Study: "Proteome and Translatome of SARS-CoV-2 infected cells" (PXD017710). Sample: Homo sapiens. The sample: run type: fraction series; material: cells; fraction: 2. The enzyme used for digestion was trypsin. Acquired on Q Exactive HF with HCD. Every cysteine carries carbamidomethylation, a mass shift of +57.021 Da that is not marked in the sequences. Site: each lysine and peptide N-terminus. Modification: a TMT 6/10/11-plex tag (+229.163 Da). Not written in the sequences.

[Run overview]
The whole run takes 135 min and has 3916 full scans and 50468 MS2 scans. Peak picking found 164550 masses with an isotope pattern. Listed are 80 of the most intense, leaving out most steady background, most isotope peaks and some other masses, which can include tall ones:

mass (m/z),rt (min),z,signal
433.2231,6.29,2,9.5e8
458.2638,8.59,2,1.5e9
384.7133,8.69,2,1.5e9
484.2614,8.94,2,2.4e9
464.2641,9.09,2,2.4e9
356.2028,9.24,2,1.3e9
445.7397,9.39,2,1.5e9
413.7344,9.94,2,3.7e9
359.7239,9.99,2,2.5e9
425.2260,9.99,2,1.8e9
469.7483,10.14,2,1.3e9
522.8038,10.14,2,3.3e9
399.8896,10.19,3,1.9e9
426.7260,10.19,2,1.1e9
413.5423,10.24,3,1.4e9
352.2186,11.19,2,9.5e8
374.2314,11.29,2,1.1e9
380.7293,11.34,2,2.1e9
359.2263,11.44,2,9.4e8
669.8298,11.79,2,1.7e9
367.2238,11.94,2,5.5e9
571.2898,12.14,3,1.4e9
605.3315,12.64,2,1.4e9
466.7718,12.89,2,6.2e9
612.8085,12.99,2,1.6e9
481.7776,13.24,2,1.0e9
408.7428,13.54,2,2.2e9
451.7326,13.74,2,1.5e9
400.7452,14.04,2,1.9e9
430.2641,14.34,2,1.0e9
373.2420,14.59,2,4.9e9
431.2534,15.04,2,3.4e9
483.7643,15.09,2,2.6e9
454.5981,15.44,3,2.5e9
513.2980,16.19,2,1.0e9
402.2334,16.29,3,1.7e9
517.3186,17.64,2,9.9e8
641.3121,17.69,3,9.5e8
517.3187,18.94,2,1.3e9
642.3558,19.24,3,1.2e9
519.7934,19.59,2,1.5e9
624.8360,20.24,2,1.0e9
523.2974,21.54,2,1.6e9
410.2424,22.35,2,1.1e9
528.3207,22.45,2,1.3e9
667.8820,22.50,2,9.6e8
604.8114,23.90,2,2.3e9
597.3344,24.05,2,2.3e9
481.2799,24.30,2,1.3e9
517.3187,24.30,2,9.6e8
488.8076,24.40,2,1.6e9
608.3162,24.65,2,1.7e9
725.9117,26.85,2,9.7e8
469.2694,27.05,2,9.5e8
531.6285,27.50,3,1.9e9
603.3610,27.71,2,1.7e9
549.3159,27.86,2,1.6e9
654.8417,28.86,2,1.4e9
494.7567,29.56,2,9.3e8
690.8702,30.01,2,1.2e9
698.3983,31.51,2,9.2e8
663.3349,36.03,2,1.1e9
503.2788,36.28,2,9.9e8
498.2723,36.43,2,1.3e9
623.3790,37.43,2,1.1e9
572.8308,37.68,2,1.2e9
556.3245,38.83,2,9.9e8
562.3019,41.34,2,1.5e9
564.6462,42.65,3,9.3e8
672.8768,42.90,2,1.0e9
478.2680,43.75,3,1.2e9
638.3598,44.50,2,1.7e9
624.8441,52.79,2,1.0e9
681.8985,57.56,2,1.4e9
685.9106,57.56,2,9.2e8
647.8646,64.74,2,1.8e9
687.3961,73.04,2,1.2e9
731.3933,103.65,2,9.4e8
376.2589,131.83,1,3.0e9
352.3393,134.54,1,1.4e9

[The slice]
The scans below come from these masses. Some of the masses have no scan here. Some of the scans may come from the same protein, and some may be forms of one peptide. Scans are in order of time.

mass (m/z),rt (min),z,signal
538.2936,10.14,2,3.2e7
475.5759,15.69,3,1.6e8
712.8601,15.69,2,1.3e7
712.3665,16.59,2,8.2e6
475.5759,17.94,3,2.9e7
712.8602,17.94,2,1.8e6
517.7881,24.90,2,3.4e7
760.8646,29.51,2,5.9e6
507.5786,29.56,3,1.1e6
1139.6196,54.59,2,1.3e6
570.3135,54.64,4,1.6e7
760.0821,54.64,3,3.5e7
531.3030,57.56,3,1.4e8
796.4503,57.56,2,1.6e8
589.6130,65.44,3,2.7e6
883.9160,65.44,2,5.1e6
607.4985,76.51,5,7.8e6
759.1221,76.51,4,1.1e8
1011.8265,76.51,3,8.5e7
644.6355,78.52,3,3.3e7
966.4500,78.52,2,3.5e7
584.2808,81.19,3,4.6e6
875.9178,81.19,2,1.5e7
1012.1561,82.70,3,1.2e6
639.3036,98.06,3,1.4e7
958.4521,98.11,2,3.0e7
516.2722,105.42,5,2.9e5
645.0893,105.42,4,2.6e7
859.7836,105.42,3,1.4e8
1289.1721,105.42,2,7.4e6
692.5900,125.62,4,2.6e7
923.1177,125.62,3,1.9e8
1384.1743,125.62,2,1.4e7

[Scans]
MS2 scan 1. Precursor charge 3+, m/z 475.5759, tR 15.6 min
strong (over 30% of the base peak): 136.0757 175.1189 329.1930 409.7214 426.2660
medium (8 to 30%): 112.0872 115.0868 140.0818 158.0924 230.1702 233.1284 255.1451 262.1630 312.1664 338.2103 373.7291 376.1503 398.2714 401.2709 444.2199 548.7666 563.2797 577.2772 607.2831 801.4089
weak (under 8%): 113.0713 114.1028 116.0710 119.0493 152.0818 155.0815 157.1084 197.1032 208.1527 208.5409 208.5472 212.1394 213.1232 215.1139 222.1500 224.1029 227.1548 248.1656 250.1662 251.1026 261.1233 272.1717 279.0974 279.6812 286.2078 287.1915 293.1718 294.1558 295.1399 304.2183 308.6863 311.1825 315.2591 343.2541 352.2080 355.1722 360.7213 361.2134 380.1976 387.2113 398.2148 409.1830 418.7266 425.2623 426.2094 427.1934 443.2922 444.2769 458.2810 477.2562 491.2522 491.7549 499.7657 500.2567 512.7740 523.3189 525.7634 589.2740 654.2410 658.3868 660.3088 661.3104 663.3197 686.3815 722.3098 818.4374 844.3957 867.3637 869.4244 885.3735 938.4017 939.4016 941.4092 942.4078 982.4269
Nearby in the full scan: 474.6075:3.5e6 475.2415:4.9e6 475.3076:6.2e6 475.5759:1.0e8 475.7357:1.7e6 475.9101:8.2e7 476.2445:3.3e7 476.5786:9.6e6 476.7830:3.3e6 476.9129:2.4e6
Putative peptide: GRPYDYN[Deamidated]GPR, probability 99%
Protein: Protein disulfide-isomerase A4 (PDIA4, P13667)
Assigned peaks:
175.1189 y1
272.1717 y2
329.1930 y3
444.2199 y4
607.2831 y5
722.3098 y6
885.3735 y7
982.4269 y8
287.1915 b1
443.2922 b2
222.1500 b2++
352.2080 b4++
818.4374 b5
409.7214 b5++
491.2522 b6++
548.7666 b7++
577.2772 b8++
157.1084 y1-H2O
158.0924 y1-NH3
255.1451 y2-NH3
311.1825 y3-H2O
312.1664 y3-NH3
426.2094 y4-H2O
427.1934 y4-NH3
867.3637 y7-H2O
426.2660 b2-NH3
523.3189 b3-NH3
262.1630 b3-NH3++
686.3815 b4-NH3
801.4089 b5-NH3
155.0815 int(GP)
233.1284 int(PY-CO)
251.1026 int(YD-CO)
261.1233 int(PY)
279.0974 int(YD)
376.1503 int(PYD)
654.2410 int(PYDYN[Deamidated])
112.0872 immonium R-NH3
136.0757 immonium Y
230.1702 cleaved tag
491.7549 b6++ isotope

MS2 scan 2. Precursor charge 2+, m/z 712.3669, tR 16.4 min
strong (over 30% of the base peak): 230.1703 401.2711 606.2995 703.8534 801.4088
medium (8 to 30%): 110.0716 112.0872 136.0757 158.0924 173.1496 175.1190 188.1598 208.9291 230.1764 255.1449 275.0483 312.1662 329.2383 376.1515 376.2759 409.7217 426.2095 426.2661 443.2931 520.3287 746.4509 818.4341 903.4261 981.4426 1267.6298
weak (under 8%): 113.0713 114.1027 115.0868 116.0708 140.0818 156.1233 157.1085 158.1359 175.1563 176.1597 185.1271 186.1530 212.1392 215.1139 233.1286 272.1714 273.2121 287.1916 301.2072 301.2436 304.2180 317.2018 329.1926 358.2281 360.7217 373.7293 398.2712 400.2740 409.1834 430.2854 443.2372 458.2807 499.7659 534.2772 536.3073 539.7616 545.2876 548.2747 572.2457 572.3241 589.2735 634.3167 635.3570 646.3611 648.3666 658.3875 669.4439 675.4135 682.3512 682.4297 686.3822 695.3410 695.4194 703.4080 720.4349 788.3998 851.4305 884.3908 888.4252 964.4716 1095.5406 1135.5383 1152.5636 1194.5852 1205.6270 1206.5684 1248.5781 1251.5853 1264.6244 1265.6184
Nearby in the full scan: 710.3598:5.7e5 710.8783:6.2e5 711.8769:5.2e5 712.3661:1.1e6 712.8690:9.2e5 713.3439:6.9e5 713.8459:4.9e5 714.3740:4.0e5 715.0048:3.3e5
Against scan 1, this peptide measures about 0.99 Da lighter. Shared peaks include scan 1's b1, b2, b5, b5++, y1, y2 and y3. Shifted by that mass, divided by the ion's charge: scan 1's b7++ to 548.2747, y4 to 443.2372, y5 to 606.2995, y7 to 884.3908, y8 to 981.4426.
Putative peptide: GRPYDYNGPR, probability 99%
Protein: Protein disulfide-isomerase A4 (PDIA4, P13667)
Assigned peaks:
175.1190 y1
272.1714 y2
329.1926 y3
443.2372 y4
606.2995 y5
884.3908 y7
981.4426 y8
287.1916 b1
443.2931 b2
703.4080 b4
818.4341 b5
409.7217 b5++
1095.5406 b7
548.2747 b7++
1152.5636 b8
157.1085 y1-H2O
158.0924 y1-NH3
255.1449 y2-NH3
312.1662 y3-NH3
426.2095 y4-NH3
589.2735 y5-NH3
426.2661 b2-NH3
686.3822 b4-NH3
801.4088 b5-NH3
964.4716 b6-NH3
539.7616 b7-NH3++
1135.5383 b8-NH3
675.4135 a4
703.8534 precursor-NH3++
376.1515 int(PYD)
112.0872 immonium R-NH3
136.0757 immonium Y
230.1703 cleaved tag

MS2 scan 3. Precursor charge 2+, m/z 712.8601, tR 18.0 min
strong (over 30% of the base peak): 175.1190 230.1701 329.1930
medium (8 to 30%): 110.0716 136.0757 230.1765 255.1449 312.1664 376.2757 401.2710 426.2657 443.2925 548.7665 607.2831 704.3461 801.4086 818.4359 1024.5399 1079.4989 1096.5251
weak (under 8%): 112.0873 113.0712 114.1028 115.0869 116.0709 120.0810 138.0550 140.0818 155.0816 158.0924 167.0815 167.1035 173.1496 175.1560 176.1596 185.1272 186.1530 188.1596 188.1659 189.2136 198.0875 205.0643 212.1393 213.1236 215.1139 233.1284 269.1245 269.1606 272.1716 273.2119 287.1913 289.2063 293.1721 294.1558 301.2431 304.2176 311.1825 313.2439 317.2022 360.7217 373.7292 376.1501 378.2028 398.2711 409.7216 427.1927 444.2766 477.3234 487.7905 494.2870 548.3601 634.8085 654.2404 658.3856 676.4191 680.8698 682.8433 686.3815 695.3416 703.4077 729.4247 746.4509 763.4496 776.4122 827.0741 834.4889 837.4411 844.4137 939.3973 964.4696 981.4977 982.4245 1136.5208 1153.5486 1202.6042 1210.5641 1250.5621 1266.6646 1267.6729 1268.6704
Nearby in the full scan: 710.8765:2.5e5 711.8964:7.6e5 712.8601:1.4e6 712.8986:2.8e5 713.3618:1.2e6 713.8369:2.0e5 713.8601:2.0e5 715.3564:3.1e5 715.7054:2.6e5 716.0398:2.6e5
Same neutral mass as scan 1, at another charge, but 2 min later. Shared peaks include scan 1's b5, b5++, b7++, y1, y2, y3, y5 and y8.
Putative peptide: GRPYDYN[Deamidated]GPR, probability 99%
Protein: Protein disulfide-isomerase A4 (PDIA4, P13667)
Assigned peaks:
175.1190 y1
272.1716 y2
329.1930 y3
607.2831 y5
982.4245 y8
287.1913 b1
443.2925 b2
703.4077 b4
818.4359 b5
409.7216 b5++
981.4977 b6
1096.5251 b7
548.7665 b7++
1153.5486 b8
158.0924 y1-NH3
255.1449 y2-NH3
311.1825 y3-H2O
312.1664 y3-NH3
427.1927 y4-NH3
426.2657 b2-NH3
686.3815 b4-NH3
801.4086 b5-NH3
964.4696 b6-NH3
1079.4989 b7-NH3
1136.5208 b8-NH3
704.3461 precursor-NH3++
155.0816 int(GP)
376.1501 int(PYD)
654.2404 int(PYDYN[Deamidated])
112.0873 immonium R-NH3
136.0757 immonium Y
230.1701 cleaved tag

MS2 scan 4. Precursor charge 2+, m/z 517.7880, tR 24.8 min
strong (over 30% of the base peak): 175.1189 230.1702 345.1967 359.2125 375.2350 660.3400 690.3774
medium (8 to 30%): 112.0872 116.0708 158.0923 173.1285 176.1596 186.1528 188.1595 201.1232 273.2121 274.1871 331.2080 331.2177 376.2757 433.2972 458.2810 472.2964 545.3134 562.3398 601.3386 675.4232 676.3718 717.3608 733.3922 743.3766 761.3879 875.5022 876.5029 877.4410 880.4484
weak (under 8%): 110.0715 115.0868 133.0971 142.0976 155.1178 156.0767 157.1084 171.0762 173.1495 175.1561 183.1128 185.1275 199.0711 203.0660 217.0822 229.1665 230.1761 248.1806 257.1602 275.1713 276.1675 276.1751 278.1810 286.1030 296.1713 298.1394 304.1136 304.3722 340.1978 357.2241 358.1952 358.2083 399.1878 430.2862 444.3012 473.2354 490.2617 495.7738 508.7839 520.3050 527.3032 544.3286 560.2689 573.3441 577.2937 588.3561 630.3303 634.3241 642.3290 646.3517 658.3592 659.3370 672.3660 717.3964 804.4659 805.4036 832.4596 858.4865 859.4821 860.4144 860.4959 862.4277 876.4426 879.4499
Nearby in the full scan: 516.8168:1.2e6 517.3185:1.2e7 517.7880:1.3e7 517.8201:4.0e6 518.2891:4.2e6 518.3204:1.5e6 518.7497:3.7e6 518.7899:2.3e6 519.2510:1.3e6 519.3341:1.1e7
Putative peptide: DLSDTVR, probability 99%
Protein: N-alpha-acetyltransferase 15, NatA auxiliary subunit (NAA15, Q9BXJ9) (or a close relative)
Assigned peaks:
175.1189 y1
274.1871 y2
375.2350 y3
490.2617 y4
577.2937 y5
690.3774 y6
345.1967 b1
458.2810 b2
545.3134 b3
660.3400 b4
761.3879 b5
157.1084 y1-H2O
158.0923 y1-NH3
257.1602 y2-NH3
357.2241 y3-H2O
358.2083 y3-NH3
473.2354 y4-NH3
560.2689 y5-NH3
672.3660 y6-H2O
527.3032 b3-H2O
642.3290 b4-H2O
743.3766 b5-H2O
430.2862 a2
733.3922 a5
508.7839 precursor-H2O++
173.1285 int(LS-CO)
183.1128 int(LS-H2O)
199.0711 int(DT-H2O)
201.1232 int(LS)
203.0660 int(SD)
217.0822 int(DT)
286.1030 int(SDT-H2O)
304.1136 int(SDT)
112.0872 immonium R-NH3
230.1702 cleaved tag

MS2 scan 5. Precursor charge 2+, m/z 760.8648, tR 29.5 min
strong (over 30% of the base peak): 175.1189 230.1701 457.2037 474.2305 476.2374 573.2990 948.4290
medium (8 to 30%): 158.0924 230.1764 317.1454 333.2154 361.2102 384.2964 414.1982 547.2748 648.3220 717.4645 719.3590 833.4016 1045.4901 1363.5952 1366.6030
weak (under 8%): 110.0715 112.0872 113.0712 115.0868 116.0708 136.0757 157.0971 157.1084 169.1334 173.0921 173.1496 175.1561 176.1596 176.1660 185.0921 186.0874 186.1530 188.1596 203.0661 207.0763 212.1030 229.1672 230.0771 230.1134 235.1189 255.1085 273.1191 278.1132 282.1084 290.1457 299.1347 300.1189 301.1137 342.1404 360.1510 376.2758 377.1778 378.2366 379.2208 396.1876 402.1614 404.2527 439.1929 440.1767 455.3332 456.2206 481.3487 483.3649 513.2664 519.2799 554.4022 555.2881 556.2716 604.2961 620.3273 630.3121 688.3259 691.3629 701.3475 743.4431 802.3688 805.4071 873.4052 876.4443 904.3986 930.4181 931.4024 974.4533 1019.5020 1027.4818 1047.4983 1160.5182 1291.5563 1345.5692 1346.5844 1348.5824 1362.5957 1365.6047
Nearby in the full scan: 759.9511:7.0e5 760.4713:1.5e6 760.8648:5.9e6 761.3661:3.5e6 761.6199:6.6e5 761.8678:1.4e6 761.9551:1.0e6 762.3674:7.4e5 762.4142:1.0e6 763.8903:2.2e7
Putative peptide: MDATANDVPSDR, probability 99%
Protein: Protein disulfide-isomerase A4 (PDIA4, P13667)
Assigned peaks:
175.1189 y1
290.1457 y2
377.1778 y3
474.2305 y4
573.2990 y5
688.3259 y6
802.3688 y7
873.4052 y8
974.4533 y9
1045.4901 y10
1160.5182 y11
361.2102 b1
476.2374 b2
547.2748 b3
648.3220 b4
719.3590 b5
833.4016 b6
948.4290 b7
1047.4983 b8
157.1084 y1-H2O
158.0924 y1-NH3
273.1191 y2-NH3
360.1510 y3-NH3
456.2206 y4-H2O
457.2037 y4-NH3
555.2881 y5-H2O
556.2716 y5-NH3
1027.4818 y10-H2O
630.3121 b4-H2O
701.3475 b5-H2O
930.4181 b7-H2O
931.4024 b7-NH3
333.2154 a1
519.2799 a3
620.3273 a4
691.3629 a5
805.4071 a6
1019.5020 a8
157.0971 int(PS-CO)
173.0921 int(AT)
185.0921 int(PS)
186.0874 int(AN)
203.0661 int(SD)
230.0771 int(ND)
282.1084 int(PSD-H2O)
300.1189 int(PSD)
301.1137 int(AND)
402.1614 int(TAND)
112.0872 immonium R-NH3
230.1701 cleaved tag

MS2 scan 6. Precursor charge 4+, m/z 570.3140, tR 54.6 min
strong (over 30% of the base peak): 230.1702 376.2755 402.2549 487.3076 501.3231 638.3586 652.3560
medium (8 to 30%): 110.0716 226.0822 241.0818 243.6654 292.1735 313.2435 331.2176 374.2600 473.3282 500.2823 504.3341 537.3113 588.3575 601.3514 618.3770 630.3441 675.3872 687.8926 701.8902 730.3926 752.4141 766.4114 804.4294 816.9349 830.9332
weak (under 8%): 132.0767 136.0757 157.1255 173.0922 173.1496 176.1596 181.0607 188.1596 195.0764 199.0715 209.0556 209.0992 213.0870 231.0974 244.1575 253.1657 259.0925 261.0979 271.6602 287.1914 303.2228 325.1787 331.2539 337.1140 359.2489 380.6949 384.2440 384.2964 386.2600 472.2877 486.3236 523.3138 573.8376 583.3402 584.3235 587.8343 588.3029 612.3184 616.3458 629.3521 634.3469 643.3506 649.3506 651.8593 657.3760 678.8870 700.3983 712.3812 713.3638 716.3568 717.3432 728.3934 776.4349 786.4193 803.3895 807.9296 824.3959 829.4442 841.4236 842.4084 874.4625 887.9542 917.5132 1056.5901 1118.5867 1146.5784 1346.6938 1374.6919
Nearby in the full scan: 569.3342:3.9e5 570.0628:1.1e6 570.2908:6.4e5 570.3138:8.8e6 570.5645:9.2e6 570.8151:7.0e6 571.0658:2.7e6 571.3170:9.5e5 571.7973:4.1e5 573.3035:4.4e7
Putative peptide: TAVSSELRTEVEENQK, probability 99%
Protein: UDP-glucose:glycoprotein glucosyltransferase 1 (UGGT1, Q9NYU2)
Assigned peaks:
376.2755 y1
504.3341 y2
618.3770 y3
331.2176 b1
402.2549 b2
501.3231 b3
588.3575 b4
675.3872 b5
804.4294 b6
917.5132 b7
537.3113 b8++
587.8343 b9++
652.3560 b10++
701.8902 b11++
766.4114 b12++
830.9332 b13++
887.9542 b14++
359.2489 y1-NH3
486.3236 y2-H2O
487.3076 y2-NH3
244.1575 y2-NH3++
601.3514 y3-NH3
730.3926 y4-NH3
384.2440 b2-H2O
657.3760 b5-H2O
786.4193 b6-H2O
1056.5901 b8-NH3
643.3506 b10-H2O++
303.2228 a1
374.2600 a2
473.3282 a3
776.4349 a6
213.0870 int(TE-H2O)
231.0974 int(TE)
241.0818 int(EE-H2O)
259.0925 int(EE)
500.2823 int(ELRT)
230.1702 cleaved tag

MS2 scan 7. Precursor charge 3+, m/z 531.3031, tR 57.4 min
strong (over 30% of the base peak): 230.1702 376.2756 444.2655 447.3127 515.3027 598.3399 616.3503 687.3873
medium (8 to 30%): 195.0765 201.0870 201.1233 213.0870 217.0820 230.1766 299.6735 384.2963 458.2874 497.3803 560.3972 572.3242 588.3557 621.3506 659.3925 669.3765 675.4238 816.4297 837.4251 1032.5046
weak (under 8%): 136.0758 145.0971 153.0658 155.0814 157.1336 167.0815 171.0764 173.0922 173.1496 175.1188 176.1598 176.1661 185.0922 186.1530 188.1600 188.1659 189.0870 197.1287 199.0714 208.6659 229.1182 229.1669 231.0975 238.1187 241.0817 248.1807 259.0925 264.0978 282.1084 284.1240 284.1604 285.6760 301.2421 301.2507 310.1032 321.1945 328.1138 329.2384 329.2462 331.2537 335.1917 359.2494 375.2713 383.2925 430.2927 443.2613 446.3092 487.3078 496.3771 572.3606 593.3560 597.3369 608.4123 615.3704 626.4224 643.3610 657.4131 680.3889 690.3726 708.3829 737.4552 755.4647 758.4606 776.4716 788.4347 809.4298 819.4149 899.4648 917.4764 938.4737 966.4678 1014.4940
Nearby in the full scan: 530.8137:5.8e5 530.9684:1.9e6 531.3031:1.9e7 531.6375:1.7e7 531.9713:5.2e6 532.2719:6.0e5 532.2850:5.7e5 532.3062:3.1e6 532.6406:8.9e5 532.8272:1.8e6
Putative peptide: VDATAETDLAK, probability 99%
Protein: Protein disulfide-isomerase A4 (PDIA4, P13667)
Assigned peaks:
376.2756 y1
447.3127 y2
560.3972 y3
675.4238 y4
776.4716 y5
329.2384 b1
444.2655 b2
515.3027 b3
616.3503 b4
687.3873 b5
816.4297 b6
917.4764 b7
1032.5046 b8
359.2494 y1-NH3
657.4131 y4-H2O
758.4606 y5-H2O
598.3399 b4-H2O
669.3765 b5-H2O
899.4648 b7-H2O
1014.4940 b8-H2O
301.2421 a1
487.3078 a3
588.3557 a4
659.3925 a5
788.4347 a6
145.0971 int(AT-CO)
155.0814 int(AT-H2O)
173.0922 int(AT)
189.0870 int(TD-CO)
199.0714 int(TD-H2O)
201.0870 int(AE)
201.1233 int(DL-CO)
213.0870 int(ET-H2O)
217.0820 int(TD)
229.1182 int(DL)
231.0975 int(ET)
230.1702 cleaved tag

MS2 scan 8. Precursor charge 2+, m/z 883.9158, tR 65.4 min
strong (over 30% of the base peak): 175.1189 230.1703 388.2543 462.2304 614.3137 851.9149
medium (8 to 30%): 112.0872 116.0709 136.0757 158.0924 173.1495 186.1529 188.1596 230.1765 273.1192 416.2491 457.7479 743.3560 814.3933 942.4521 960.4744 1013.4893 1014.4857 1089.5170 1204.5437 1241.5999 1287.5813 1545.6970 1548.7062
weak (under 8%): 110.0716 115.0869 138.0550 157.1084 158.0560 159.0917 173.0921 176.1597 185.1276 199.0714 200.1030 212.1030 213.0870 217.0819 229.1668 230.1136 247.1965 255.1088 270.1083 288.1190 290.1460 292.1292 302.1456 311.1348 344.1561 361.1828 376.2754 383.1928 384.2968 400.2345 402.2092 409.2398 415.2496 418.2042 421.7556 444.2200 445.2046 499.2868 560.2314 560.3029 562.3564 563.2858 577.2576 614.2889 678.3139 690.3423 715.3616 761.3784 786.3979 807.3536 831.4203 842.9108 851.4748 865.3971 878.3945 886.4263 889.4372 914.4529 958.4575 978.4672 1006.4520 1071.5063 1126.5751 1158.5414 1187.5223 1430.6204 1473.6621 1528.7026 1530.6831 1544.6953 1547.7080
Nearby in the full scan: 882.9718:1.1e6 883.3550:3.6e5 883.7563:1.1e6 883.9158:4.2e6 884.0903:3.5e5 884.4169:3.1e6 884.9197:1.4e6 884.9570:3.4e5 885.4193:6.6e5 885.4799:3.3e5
Putative peptide: WM[Oxidation]DEAQALDTADR, probability 99%
Protein: N-alpha-acetyltransferase 15, NatA auxiliary subunit (NAA15, Q9BXJ9)
Assigned peaks:
175.1189 y1
290.1460 y2
361.1828 y3
462.2304 y4
577.2576 y5
690.3423 y6
761.3784 y7
889.4372 y8
960.4744 y9
1089.5170 y10
1204.5437 y11
416.2491 b1
563.2858 b2
678.3139 b3
807.3536 b4
878.3945 b5
1006.4520 b6
157.1084 y1-H2O
158.0924 y1-NH3
273.1192 y2-NH3
344.1561 y3-NH3
444.2200 y4-H2O
445.2046 y4-NH3
560.2314 y5-NH3
1071.5063 y10-H2O
1187.5223 y11-NH3
499.2868 b2-CH4SO
614.3137 b3-CH4SO
743.3560 b4-CH4SO
814.3933 b5-CH4SO
942.4521 b6-CH4SO
1013.4893 b7-CH4SO
1126.5751 b8-CH4SO
1241.5999 b9-CH4SO
1287.5813 b9-H2O
1528.7026 b12-CH4SO
388.2543 a1
851.9149 precursor-CH4SO++
173.0921 int(TA)
185.1276 int(AL)
199.0714 int(DT-H2O)
200.1030 int(AQ)
217.0819 int(DT)
270.1083 int(DTA-H2O)
288.1190 int(DTA)
112.0872 immonium R-NH3
159.0917 immonium W
230.1703 cleaved tag

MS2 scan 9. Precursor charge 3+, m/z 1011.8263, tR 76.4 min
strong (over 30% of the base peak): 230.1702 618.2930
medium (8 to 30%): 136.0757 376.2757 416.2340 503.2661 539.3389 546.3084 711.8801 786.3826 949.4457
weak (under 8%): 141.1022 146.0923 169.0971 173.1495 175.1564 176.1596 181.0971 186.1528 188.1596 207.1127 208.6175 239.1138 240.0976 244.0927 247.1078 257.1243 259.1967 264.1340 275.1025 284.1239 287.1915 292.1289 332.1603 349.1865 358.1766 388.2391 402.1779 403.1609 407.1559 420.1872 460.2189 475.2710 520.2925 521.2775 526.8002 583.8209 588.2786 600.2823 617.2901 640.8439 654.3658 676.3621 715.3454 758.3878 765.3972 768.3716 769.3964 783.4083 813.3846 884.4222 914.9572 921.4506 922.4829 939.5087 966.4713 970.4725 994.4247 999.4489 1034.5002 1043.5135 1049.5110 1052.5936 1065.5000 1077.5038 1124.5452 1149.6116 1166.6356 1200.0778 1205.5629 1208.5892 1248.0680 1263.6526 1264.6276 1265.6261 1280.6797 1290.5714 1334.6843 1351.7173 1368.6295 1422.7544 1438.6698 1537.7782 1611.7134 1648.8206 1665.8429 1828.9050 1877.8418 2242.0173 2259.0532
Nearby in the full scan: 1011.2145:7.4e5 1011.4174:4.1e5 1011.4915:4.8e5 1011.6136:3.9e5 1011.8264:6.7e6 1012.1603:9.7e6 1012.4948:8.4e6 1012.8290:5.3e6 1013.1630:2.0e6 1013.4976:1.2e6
Putative peptide: GESDPAYQQYQDAANNLREDYK, probability 99%
Protein: Protein disulfide-isomerase A4 (PDIA4, P13667)
Assigned peaks:
376.2757 y1
539.3389 y2
654.3658 y3
783.4083 y4
939.5087 y5
1052.5936 y6
526.8002 y6++
1166.6356 y7
583.8209 y7++
1280.6797 y8
640.8439 y8++
1351.7173 y9
676.3621 y9++
1422.7544 y10
711.8801 y10++
1537.7782 y11
769.3964 y11++
1665.8429 y12
1828.9050 y13
914.9572 y13++
1124.5452 y16++
1208.5892 y18++
287.1915 b1
416.2340 b2
503.2661 b3
618.2930 b4
715.3454 b5
786.3826 b6
949.4457 b7
1077.5038 b8
1205.5629 b9
1368.6295 b10
1611.7134 b12
1248.0680 b20++
765.3972 y4-H2O
922.4829 y5-NH3
1149.6116 y7-NH3
1263.6526 y8-NH3
1334.6843 y9-NH3
1648.8206 y12-NH3
970.4725 y14-NH3++
1034.5002 y15-NH3++
1200.0778 y18-NH3++
600.2823 b4-H2O
768.3716 b6-H2O
259.1967 a1
388.2391 a2
475.2710 a3
758.3878 a6
921.4506 a7
1049.5110 a8
141.1022 int(PA-CO)
169.0971 int(PA)
244.0927 int(QD)
257.1243 int(QQ)
264.1340 int(YQ-CO)
284.1239 int(DPA)
292.1289 int(YQ)
332.1603 int(PAY)
407.1559 int(YQD)
420.1872 int(YQQ)
460.2189 int(PAYQ)
588.2786 int(PAYQQ)
136.0757 immonium Y
230.1702 cleaved tag

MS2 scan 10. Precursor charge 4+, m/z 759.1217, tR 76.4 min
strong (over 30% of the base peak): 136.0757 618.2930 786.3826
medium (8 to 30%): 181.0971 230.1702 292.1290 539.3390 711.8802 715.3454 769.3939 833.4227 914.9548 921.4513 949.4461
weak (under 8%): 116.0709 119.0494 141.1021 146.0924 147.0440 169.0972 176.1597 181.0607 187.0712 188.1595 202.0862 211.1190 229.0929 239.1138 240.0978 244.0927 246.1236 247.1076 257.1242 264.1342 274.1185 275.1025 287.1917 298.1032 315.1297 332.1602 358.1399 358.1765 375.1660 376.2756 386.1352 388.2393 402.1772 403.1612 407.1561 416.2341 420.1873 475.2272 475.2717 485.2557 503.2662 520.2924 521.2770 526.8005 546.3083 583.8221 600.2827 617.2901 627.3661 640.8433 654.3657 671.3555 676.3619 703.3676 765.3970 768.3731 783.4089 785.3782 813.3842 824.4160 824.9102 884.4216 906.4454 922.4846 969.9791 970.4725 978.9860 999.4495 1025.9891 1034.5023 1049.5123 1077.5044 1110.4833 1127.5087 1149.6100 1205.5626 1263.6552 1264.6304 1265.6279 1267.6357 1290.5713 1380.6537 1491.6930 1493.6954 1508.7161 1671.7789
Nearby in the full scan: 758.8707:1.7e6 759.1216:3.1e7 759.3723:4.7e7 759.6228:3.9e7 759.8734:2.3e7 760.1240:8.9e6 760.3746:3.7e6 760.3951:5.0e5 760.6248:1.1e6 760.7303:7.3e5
Same neutral mass as scan 9, at another charge and at about the same time. The peaks in common include that scan's y4, y6++, y7++, y8++, y9++, y10++, y11++ and y13++.
Putative peptide: GESDPAYQQYQDAANNLREDYK, probability 99%
Protein: Protein disulfide-isomerase A4 (PDIA4, P13667)
Assigned peaks:
376.2756 y1
539.3390 y2
654.3657 y3
783.4089 y4
526.8005 y6++
583.8221 y7++
640.8433 y8++
676.3619 y9++
711.8802 y10++
769.3939 y11++
833.4227 y12++
914.9548 y13++
978.9860 y14++
287.1917 b1
416.2341 b2
503.2662 b3
618.2930 b4
715.3454 b5
786.3826 b6
949.4461 b7
1077.5044 b8
1205.5626 b9
765.3970 y4-H2O
922.4846 y5-NH3
1149.6100 y7-NH3
1263.6552 y8-NH3
703.3676 y10-NH3++
824.4160 y12-H2O++
824.9102 y12-NH3++
906.4454 y13-NH3++
969.9791 y14-H2O++
970.4725 y14-NH3++
1034.5023 y15-NH3++
485.2557 b3-H2O
600.2827 b4-H2O
768.3731 b6-H2O
388.2393 a2
475.2717 a3
921.4513 a7
1049.5123 a8
141.1021 int(PA-CO)
169.0972 int(PA)
187.0712 int(DA)
229.0929 int(NN)
244.0927 int(QD)
257.1242 int(QQ)
264.1342 int(YQ-CO)
292.1290 int(YQ)
315.1297 int(QDA)
332.1602 int(PAY)
407.1561 int(YQD)
420.1873 int(YQQ)
136.0757 immonium Y
230.1702 cleaved tag

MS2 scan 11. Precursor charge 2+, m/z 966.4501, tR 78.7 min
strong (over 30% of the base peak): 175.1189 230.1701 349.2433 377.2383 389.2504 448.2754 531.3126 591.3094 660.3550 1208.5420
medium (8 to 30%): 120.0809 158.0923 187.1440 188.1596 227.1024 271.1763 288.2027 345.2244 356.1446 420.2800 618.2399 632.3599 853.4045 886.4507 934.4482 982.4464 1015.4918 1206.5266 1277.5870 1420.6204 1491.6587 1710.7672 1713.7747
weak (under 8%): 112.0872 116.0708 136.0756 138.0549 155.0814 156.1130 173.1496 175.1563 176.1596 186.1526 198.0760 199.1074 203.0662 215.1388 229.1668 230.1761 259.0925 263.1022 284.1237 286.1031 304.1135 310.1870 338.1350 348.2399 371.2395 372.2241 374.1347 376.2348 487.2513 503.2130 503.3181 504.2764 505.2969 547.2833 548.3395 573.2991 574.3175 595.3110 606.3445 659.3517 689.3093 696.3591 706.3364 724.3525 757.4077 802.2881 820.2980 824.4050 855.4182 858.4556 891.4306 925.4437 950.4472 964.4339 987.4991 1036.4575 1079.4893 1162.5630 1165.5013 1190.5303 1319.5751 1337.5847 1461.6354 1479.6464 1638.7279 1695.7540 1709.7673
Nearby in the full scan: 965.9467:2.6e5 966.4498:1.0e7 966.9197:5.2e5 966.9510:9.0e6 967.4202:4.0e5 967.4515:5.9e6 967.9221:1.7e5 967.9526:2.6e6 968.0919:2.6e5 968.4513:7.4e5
Putative peptide: FAM[Oxidation]EPEEFDSDTLR, probability 99%
Protein: Protein disulfide-isomerase A4 (PDIA4, P13667)
Assigned peaks:
175.1189 y1
288.2027 y2
389.2504 y3
504.2764 y4
591.3094 y5
706.3364 y6
853.4045 y7
982.4464 y8
1208.5420 y10
1337.5847 y11
377.2383 b1
448.2754 b2
595.3110 b3
724.3525 b4
950.4472 b6
1079.4893 b7
158.0923 y1-NH3
271.1763 y2-NH3
371.2395 y3-H2O
372.2241 y3-NH3
487.2513 y4-NH3
573.2991 y5-H2O
689.3093 y6-NH3
964.4339 y8-H2O
1190.5303 y10-H2O
1319.5751 y11-H2O
1420.6204 y12-CH4SO
1491.6587 y13-CH4SO
531.3126 b3-CH4SO
660.3550 b4-CH4SO
757.4077 b5-CH4SO
886.4507 b6-CH4SO
1015.4918 b7-CH4SO
1162.5630 b8-CH4SO
1277.5870 b9-CH4SO
1479.6464 b11-CH4SO
349.2433 a1
420.2800 a2
696.3591 a4
934.4482 precursor-CH4SO++
187.1440 int(TL-CO)
199.1074 int(EP-CO)
203.0662 int(DS)
215.1388 int(TL)
227.1024 int(EP)
259.0925 int(EE)
263.1022 int(FD)
286.1031 int(SDT-H2O)
304.1135 int(SDT)
338.1350 int(EPE-H2O)
356.1446 int(EPE)
374.1347 int(M[Oxidation]EP)
503.2130 int(PEEF)
618.2399 int(PEEFD)
112.0872 immonium R-NH3
120.0809 immonium F
230.1701 cleaved tag

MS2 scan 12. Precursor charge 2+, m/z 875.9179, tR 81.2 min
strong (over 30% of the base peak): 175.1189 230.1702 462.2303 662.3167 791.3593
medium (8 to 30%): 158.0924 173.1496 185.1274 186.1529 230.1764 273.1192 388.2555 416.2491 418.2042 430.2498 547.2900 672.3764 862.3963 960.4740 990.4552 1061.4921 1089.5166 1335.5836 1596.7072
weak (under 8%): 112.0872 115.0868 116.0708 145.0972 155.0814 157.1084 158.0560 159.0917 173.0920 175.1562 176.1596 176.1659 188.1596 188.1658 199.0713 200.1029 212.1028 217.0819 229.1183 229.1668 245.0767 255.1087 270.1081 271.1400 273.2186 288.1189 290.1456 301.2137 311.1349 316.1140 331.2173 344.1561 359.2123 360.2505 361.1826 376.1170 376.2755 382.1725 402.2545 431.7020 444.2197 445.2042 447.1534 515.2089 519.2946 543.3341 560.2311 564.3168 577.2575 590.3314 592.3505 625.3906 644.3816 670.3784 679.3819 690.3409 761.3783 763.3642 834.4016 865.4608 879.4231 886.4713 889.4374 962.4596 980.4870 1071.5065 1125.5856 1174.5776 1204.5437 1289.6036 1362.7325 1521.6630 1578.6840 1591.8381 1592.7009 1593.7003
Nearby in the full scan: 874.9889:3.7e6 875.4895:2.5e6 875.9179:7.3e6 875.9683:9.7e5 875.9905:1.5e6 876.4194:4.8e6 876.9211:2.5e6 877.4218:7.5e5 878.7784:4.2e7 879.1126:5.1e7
Against scan 8, this peptide measures about 16.00 Da lighter. Shared peaks include scan 8's y4, y5, y6, y7, y8, y9, y10 and y11. Moved by the same mass: that scan's b2 to 547.2900, b3 to 662.3167, b4 to 791.3593, b5 to 862.3963, b6 to 990.4552.
Putative peptide: WMDEAQALDTADR, probability 99%
Protein: N-alpha-acetyltransferase 15, NatA auxiliary subunit (NAA15, Q9BXJ9)
Assigned peaks:
175.1189 y1
290.1456 y2
361.1826 y3
462.2303 y4
577.2575 y5
690.3409 y6
761.3783 y7
889.4374 y8
960.4740 y9
1089.5166 y10
1204.5437 y11
1335.5836 y12
416.2491 b1
547.2900 b2
662.3167 b3
791.3593 b4
862.3963 b5
990.4552 b6
1061.4921 b7
1174.5776 b8
1289.6036 b9
157.1084 y1-H2O
158.0924 y1-NH3
273.1192 y2-NH3
344.1561 y3-NH3
444.2197 y4-H2O
445.2042 y4-NH3
560.2311 y5-NH3
1071.5065 y10-H2O
388.2555 a1
519.2946 a2
763.3642 a4
834.4016 a5
962.4596 a6
145.0972 int(TA-CO)
155.0814 int(TA-H2O)
173.0920 int(TA)
185.1274 int(AL)
199.0713 int(DT-H2O)
200.1029 int(AQ)
217.0819 int(DT)
229.1183 int(LD)
245.0767 int(DE)
270.1081 int(DTA-H2O)
271.1400 int(AQA)
288.1189 int(DTA)
316.1140 int(DEA)
376.1170 int(MDE)
447.1534 int(MDEA)
112.0872 immonium R-NH3
159.0917 immonium W
230.1702 cleaved tag

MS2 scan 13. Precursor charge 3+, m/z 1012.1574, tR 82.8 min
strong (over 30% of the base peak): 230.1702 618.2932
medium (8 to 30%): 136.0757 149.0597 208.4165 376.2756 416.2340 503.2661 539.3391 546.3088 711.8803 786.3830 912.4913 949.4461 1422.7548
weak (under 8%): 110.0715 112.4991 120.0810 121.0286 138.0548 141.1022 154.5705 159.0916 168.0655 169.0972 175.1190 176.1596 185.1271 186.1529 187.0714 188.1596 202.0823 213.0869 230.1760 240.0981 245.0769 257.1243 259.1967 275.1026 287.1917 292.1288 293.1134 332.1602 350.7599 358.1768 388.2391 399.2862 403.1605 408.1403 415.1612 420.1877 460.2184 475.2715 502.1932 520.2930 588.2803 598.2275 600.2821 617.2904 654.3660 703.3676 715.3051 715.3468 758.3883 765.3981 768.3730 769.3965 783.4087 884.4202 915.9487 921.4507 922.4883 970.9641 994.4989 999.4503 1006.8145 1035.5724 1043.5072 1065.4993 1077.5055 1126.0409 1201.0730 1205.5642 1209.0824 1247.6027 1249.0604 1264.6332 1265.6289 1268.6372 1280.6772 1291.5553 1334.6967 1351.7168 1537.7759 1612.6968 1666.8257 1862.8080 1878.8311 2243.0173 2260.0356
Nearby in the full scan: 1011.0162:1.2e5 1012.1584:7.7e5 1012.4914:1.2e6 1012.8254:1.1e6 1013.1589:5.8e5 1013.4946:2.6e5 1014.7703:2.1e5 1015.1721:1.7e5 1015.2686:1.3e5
Compared with scan 10, this peptide measures about 0.99 Da heavier. Recurring here: scan 10's b8, b9, y1, y2, y3, y4, y10++ and y11++.
Putative peptide: GESDPAYQQYQ[Deamidated]DAANNLREDYK, probability 98%
Protein: Protein disulfide-isomerase A4 (PDIA4, P13667)
Assigned peaks:
376.2756 y1
539.3391 y2
654.3660 y3
783.4087 y4
1280.6772 y8
1351.7168 y9
1422.7548 y10
711.8803 y10++
1537.7759 y11
769.3965 y11++
1666.8257 y12
1043.5072 y15++
1209.0824 y18++
287.1917 b1
416.2340 b2
503.2661 b3
618.2932 b4
715.3468 b5
786.3830 b6
949.4461 b7
1077.5055 b8
1205.5642 b9
1612.6968 b12
765.3981 y4-H2O
922.4883 y5-NH3
1035.5724 y6-NH3
1334.6967 y9-NH3
703.3676 y10-NH3++
970.9641 y14-NH3++
600.2821 b4-H2O
768.3730 b6-H2O
259.1967 a1
388.2391 a2
475.2715 a3
758.3883 a6
921.4507 a7
141.1022 int(PA-CO)
169.0972 int(PA)
187.0714 int(DA)
213.0869 int(DP)
245.0769 int(Q[Deamidated]D)
257.1243 int(QQ)
292.1288 int(YQ)
293.1134 int(YQ[Deamidated])
332.1602 int(PAY)
408.1403 int(YQ[Deamidated]D)
420.1877 int(YQQ)
460.2184 int(PAYQ)
588.2803 int(PAYQQ)
136.0757 immonium Y
230.1702 cleaved tag

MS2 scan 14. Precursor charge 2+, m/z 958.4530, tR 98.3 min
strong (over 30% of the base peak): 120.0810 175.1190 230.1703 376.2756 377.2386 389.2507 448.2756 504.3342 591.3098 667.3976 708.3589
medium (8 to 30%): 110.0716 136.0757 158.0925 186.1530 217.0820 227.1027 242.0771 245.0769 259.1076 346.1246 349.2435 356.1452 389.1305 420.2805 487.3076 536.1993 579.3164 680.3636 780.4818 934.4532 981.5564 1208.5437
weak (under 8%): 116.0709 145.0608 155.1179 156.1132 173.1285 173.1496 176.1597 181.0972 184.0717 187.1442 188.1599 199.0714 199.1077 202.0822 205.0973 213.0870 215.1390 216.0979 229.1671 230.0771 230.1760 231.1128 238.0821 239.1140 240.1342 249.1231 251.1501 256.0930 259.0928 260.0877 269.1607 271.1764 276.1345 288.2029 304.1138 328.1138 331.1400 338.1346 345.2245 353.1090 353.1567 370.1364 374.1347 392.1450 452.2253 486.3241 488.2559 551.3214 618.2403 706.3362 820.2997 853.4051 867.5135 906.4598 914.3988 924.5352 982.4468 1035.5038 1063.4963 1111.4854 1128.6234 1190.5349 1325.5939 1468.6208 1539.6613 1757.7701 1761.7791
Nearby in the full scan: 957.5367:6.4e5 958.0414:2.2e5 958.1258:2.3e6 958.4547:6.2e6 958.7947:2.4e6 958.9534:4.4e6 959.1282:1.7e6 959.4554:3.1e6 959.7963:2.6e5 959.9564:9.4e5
Relative to scan 11, this peptide measures about 15.99 Da lighter. Recurring here: scan 11's y1, y2, y3, y5, y6, y7, y8 and y10. Moved by the same mass: that scan's b3 to 579.3164, b4 to 708.3589, b6 to 934.4532, b7 to 1063.4963.
Putative peptide: FAMEPEEFDSDTLR, probability 99%
Protein: Protein disulfide-isomerase A4 (PDIA4, P13667)
Assigned peaks:
175.1190 y1
288.2029 y2
389.2507 y3
591.3098 y5
706.3362 y6
853.4051 y7
982.4468 y8
1111.4854 y9
1208.5437 y10
1468.6208 y12
1539.6613 y13
377.2386 b1
448.2756 b2
579.3164 b3
708.3589 b4
934.4532 b6
1063.4963 b7
1325.5939 b9
158.0925 y1-NH3
271.1764 y2-NH3
1190.5349 y10-H2O
349.2435 a1
420.2805 a2
551.3214 a3
680.3636 a4
906.4598 a6
1035.5038 a7
304.1138 int(SDT)
338.1346 int(EPE-H2O)
356.1452 int(EPE)
374.1347 int(EFD-H2O)
392.1450 int(EFD)
618.2403 int(PEEFD)
120.0810 immonium F
230.1703 cleaved tag

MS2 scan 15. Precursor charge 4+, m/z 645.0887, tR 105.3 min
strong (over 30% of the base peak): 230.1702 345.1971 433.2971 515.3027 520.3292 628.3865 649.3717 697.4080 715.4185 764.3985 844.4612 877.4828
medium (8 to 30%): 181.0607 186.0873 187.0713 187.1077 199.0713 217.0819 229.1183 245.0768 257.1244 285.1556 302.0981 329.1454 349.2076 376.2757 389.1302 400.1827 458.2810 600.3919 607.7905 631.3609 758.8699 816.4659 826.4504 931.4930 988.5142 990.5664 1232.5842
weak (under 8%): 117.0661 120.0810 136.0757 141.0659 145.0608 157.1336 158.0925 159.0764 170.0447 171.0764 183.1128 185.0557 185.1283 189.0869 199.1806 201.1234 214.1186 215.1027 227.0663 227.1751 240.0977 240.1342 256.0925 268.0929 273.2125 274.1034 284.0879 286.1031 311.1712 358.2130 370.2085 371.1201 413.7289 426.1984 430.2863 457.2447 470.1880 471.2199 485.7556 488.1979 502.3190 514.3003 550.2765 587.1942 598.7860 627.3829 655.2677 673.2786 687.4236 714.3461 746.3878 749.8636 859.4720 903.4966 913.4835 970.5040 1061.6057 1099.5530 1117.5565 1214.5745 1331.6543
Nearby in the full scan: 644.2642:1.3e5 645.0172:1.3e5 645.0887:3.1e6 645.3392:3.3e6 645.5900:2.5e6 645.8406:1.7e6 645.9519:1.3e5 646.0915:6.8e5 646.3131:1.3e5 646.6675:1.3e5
Putative peptide: DLGLSESGEDVNAAILDESGK, probability 99%
Protein: Protein disulfide-isomerase A4 (PDIA4, P13667)
Assigned peaks:
376.2757 y1
433.2971 y2
520.3292 y3
649.3717 y4
764.3985 y5
877.4828 y6
990.5664 y7
1061.6057 y8
345.1971 b1
458.2810 b2
515.3027 b3
628.3865 b4
715.4185 b5
844.4612 b6
931.4930 b7
988.5142 b8
1117.5565 b9
1232.5842 b10
1331.6543 b11
502.3190 y3-H2O
631.3609 y4-H2O
746.3878 y5-H2O
859.4720 y6-H2O
697.4080 b5-H2O
826.4504 b6-H2O
913.4835 b7-H2O
970.5040 b8-H2O
1099.5530 b9-H2O
1214.5745 b10-H2O
430.2863 a2
600.3919 a4
687.4236 a5
816.4659 a6
903.4966 a7
117.0661 int(SG-CO)
145.0608 int(SG)
157.1336 int(AI-CO)
158.0925 int(NA-CO)
159.0764 int(GE-CO)
183.1128 int(LS-H2O)
185.1283 int(AI)
186.0873 int(NA)
187.0713 int(GE)
187.1077 int(DV-CO)
189.0869 int(SE-CO)
199.0713 int(SE-H2O)
199.1806 int(IL-CO)
201.1234 int(LS)
214.1186 int(VN)
215.1027 int(DV)
217.0819 int(SE)
227.0663 int(ED-H2O)
227.1751 int(IL)
229.1183 int(LD)
245.0768 int(ED)
256.0925 int(ESG-H2O)
257.1244 int(NAA)
274.1034 int(ESG)
284.0879 int(GED-H2O)
285.1556 int(VNA)
302.0981 int(GED)
329.1454 int(DVN)
370.2085 int(NAAI)
389.1302 int(SGED)
400.1827 int(DVNA)
230.1702 cleaved tag

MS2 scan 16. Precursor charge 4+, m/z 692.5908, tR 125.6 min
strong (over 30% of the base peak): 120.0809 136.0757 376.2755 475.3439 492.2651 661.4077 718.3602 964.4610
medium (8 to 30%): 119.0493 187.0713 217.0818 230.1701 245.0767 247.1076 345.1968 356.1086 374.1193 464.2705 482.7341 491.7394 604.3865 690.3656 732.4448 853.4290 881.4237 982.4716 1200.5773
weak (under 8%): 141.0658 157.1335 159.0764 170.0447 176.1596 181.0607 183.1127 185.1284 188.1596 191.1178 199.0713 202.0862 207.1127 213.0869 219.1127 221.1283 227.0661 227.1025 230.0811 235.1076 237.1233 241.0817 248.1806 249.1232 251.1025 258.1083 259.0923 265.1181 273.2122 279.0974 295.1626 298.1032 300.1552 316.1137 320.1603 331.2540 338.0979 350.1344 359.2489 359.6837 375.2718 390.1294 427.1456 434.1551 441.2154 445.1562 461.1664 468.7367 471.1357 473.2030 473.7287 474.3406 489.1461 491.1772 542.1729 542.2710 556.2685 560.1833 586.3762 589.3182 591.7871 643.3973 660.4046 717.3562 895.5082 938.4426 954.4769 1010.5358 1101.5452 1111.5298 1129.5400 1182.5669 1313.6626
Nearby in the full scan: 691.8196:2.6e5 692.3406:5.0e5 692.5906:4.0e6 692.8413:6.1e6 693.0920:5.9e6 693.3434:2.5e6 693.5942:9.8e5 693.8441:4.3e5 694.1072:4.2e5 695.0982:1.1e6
Putative peptide: DFPEYTFAIADEEDYAGEVK, probability 99%
Protein: Protein disulfide-isomerase A4 (PDIA4, P13667)
Assigned peaks:
376.2755 y1
475.3439 y2
604.3865 y3
661.4077 y4
732.4448 y5
895.5082 y6
1010.5358 y7
345.1968 b1
492.2651 b2
589.3182 b3
718.3602 b4
881.4237 b5
982.4716 b6
1129.5400 b7
1200.5773 b8
1313.6626 b9
359.2489 y1-NH3
586.3762 y3-H2O
643.3973 y4-H2O
964.4610 b6-H2O
1111.5298 b7-H2O
1182.5669 b8-H2O
464.2705 a2
690.3656 a4
853.4290 a5
954.4769 a6
1101.5452 a7
157.1335 int(AI-CO)
159.0764 int(AD-CO)
185.1284 int(AI)
187.0713 int(AD)
191.1178 int(FA-CO)
207.1127 int(YA-CO)
217.0818 int(DE-CO)
219.1127 int(FA)
221.1283 int(TF-CO)
227.0661 int(DE-H2O)
227.1025 int(PE)
235.1076 int(YA)
237.1233 int(YT-CO)
241.0817 int(EE-H2O)
245.0767 int(DE)
247.1076 int(YT-H2O)
249.1232 int(TF)
251.1025 int(DY-CO)
258.1083 int(AGE)
259.0923 int(EE)
265.1181 int(YT)
279.0974 int(DY)
298.1032 int(ADE-H2O)
300.1552 int(IAD)
316.1137 int(ADE)
320.1603 int(TFA)
350.1344 int(DYA)
356.1086 int(DEE-H2O)
374.1193 int(DEE)
445.1562 int(ADEE)
489.1461 int(DEED)
120.0809 immonium F
136.0757 immonium Y
230.1701 cleaved tag

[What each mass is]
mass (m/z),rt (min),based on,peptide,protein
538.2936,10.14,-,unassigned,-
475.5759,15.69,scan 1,GRPYDYN[Deamidated]GPR,PDIA4
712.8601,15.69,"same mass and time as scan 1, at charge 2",GRPYDYN[Deamidated]GPR,PDIA4
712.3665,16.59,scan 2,GRPYDYNGPR,PDIA4
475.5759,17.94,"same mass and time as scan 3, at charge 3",GRPYDYN[Deamidated]GPR,PDIA4
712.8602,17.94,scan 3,GRPYDYN[Deamidated]GPR,PDIA4
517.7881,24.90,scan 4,DLSDTVR,NAA15 (or a close relative)
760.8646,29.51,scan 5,MDATANDVPSDR,PDIA4
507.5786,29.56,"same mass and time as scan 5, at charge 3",MDATANDVPSDR,PDIA4
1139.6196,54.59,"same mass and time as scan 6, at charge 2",TAVSSELRTEVEENQK,UGGT1
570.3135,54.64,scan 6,TAVSSELRTEVEENQK,UGGT1
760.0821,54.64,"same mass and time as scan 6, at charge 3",TAVSSELRTEVEENQK,UGGT1
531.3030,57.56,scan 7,VDATAETDLAK,PDIA4
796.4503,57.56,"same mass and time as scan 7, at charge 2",VDATAETDLAK,PDIA4
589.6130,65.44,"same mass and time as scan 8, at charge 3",WM[Oxidation]DEAQALDTADR,NAA15
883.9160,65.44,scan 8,WM[Oxidation]DEAQALDTADR,NAA15
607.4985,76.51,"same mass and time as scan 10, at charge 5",GESDPAYQQYQDAANNLREDYK,PDIA4
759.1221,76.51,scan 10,GESDPAYQQYQDAANNLREDYK,PDIA4
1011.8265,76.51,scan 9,GESDPAYQQYQDAANNLREDYK,PDIA4
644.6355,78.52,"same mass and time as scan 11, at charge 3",FAM[Oxidation]EPEEFDSDTLR,PDIA4
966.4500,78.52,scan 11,FAM[Oxidation]EPEEFDSDTLR,PDIA4
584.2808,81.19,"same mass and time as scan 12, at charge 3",WMDEAQALDTADR,NAA15
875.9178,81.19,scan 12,WMDEAQALDTADR,NAA15
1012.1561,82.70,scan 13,GESDPAYQQYQ[Deamidated]DAANNLREDYK,PDIA4
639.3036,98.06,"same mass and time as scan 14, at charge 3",FAMEPEEFDSDTLR,PDIA4
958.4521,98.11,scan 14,FAMEPEEFDSDTLR,PDIA4
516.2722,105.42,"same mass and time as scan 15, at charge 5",DLGLSESGEDVNAAILDESGK,PDIA4
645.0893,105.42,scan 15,DLGLSESGEDVNAAILDESGK,PDIA4
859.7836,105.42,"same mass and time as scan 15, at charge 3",DLGLSESGEDVNAAILDESGK,PDIA4
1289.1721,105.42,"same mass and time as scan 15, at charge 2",DLGLSESGEDVNAAILDESGK,PDIA4
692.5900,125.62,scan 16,DFPEYTFAIADEEDYAGEVK,PDIA4
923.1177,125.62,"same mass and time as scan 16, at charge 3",DFPEYTFAIADEEDYAGEVK,PDIA4
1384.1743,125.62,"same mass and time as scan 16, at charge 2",DFPEYTFAIADEEDYAGEVK,PDIA4

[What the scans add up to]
- Scans 1, 2, 3, 5, 7, 9, 10, 11, 13, 14, 15 and 16: 7 peptides of Protein disulfide-isomerase A4 (PDIA4, P13667). These scans cover residues 235-245, 261-270, 314-335, 444-484, 486-499 and 583-594 of its 645 residues.
- Scans 4, 8 and 12: 2 peptides of N-alpha-acetyltransferase 15, NatA auxiliary subunit (NAA15, Q9BXJ9). These scans cover residues 430-442 and 725-731 of its 866 residues. 1 of the peptides could also come from a close relative.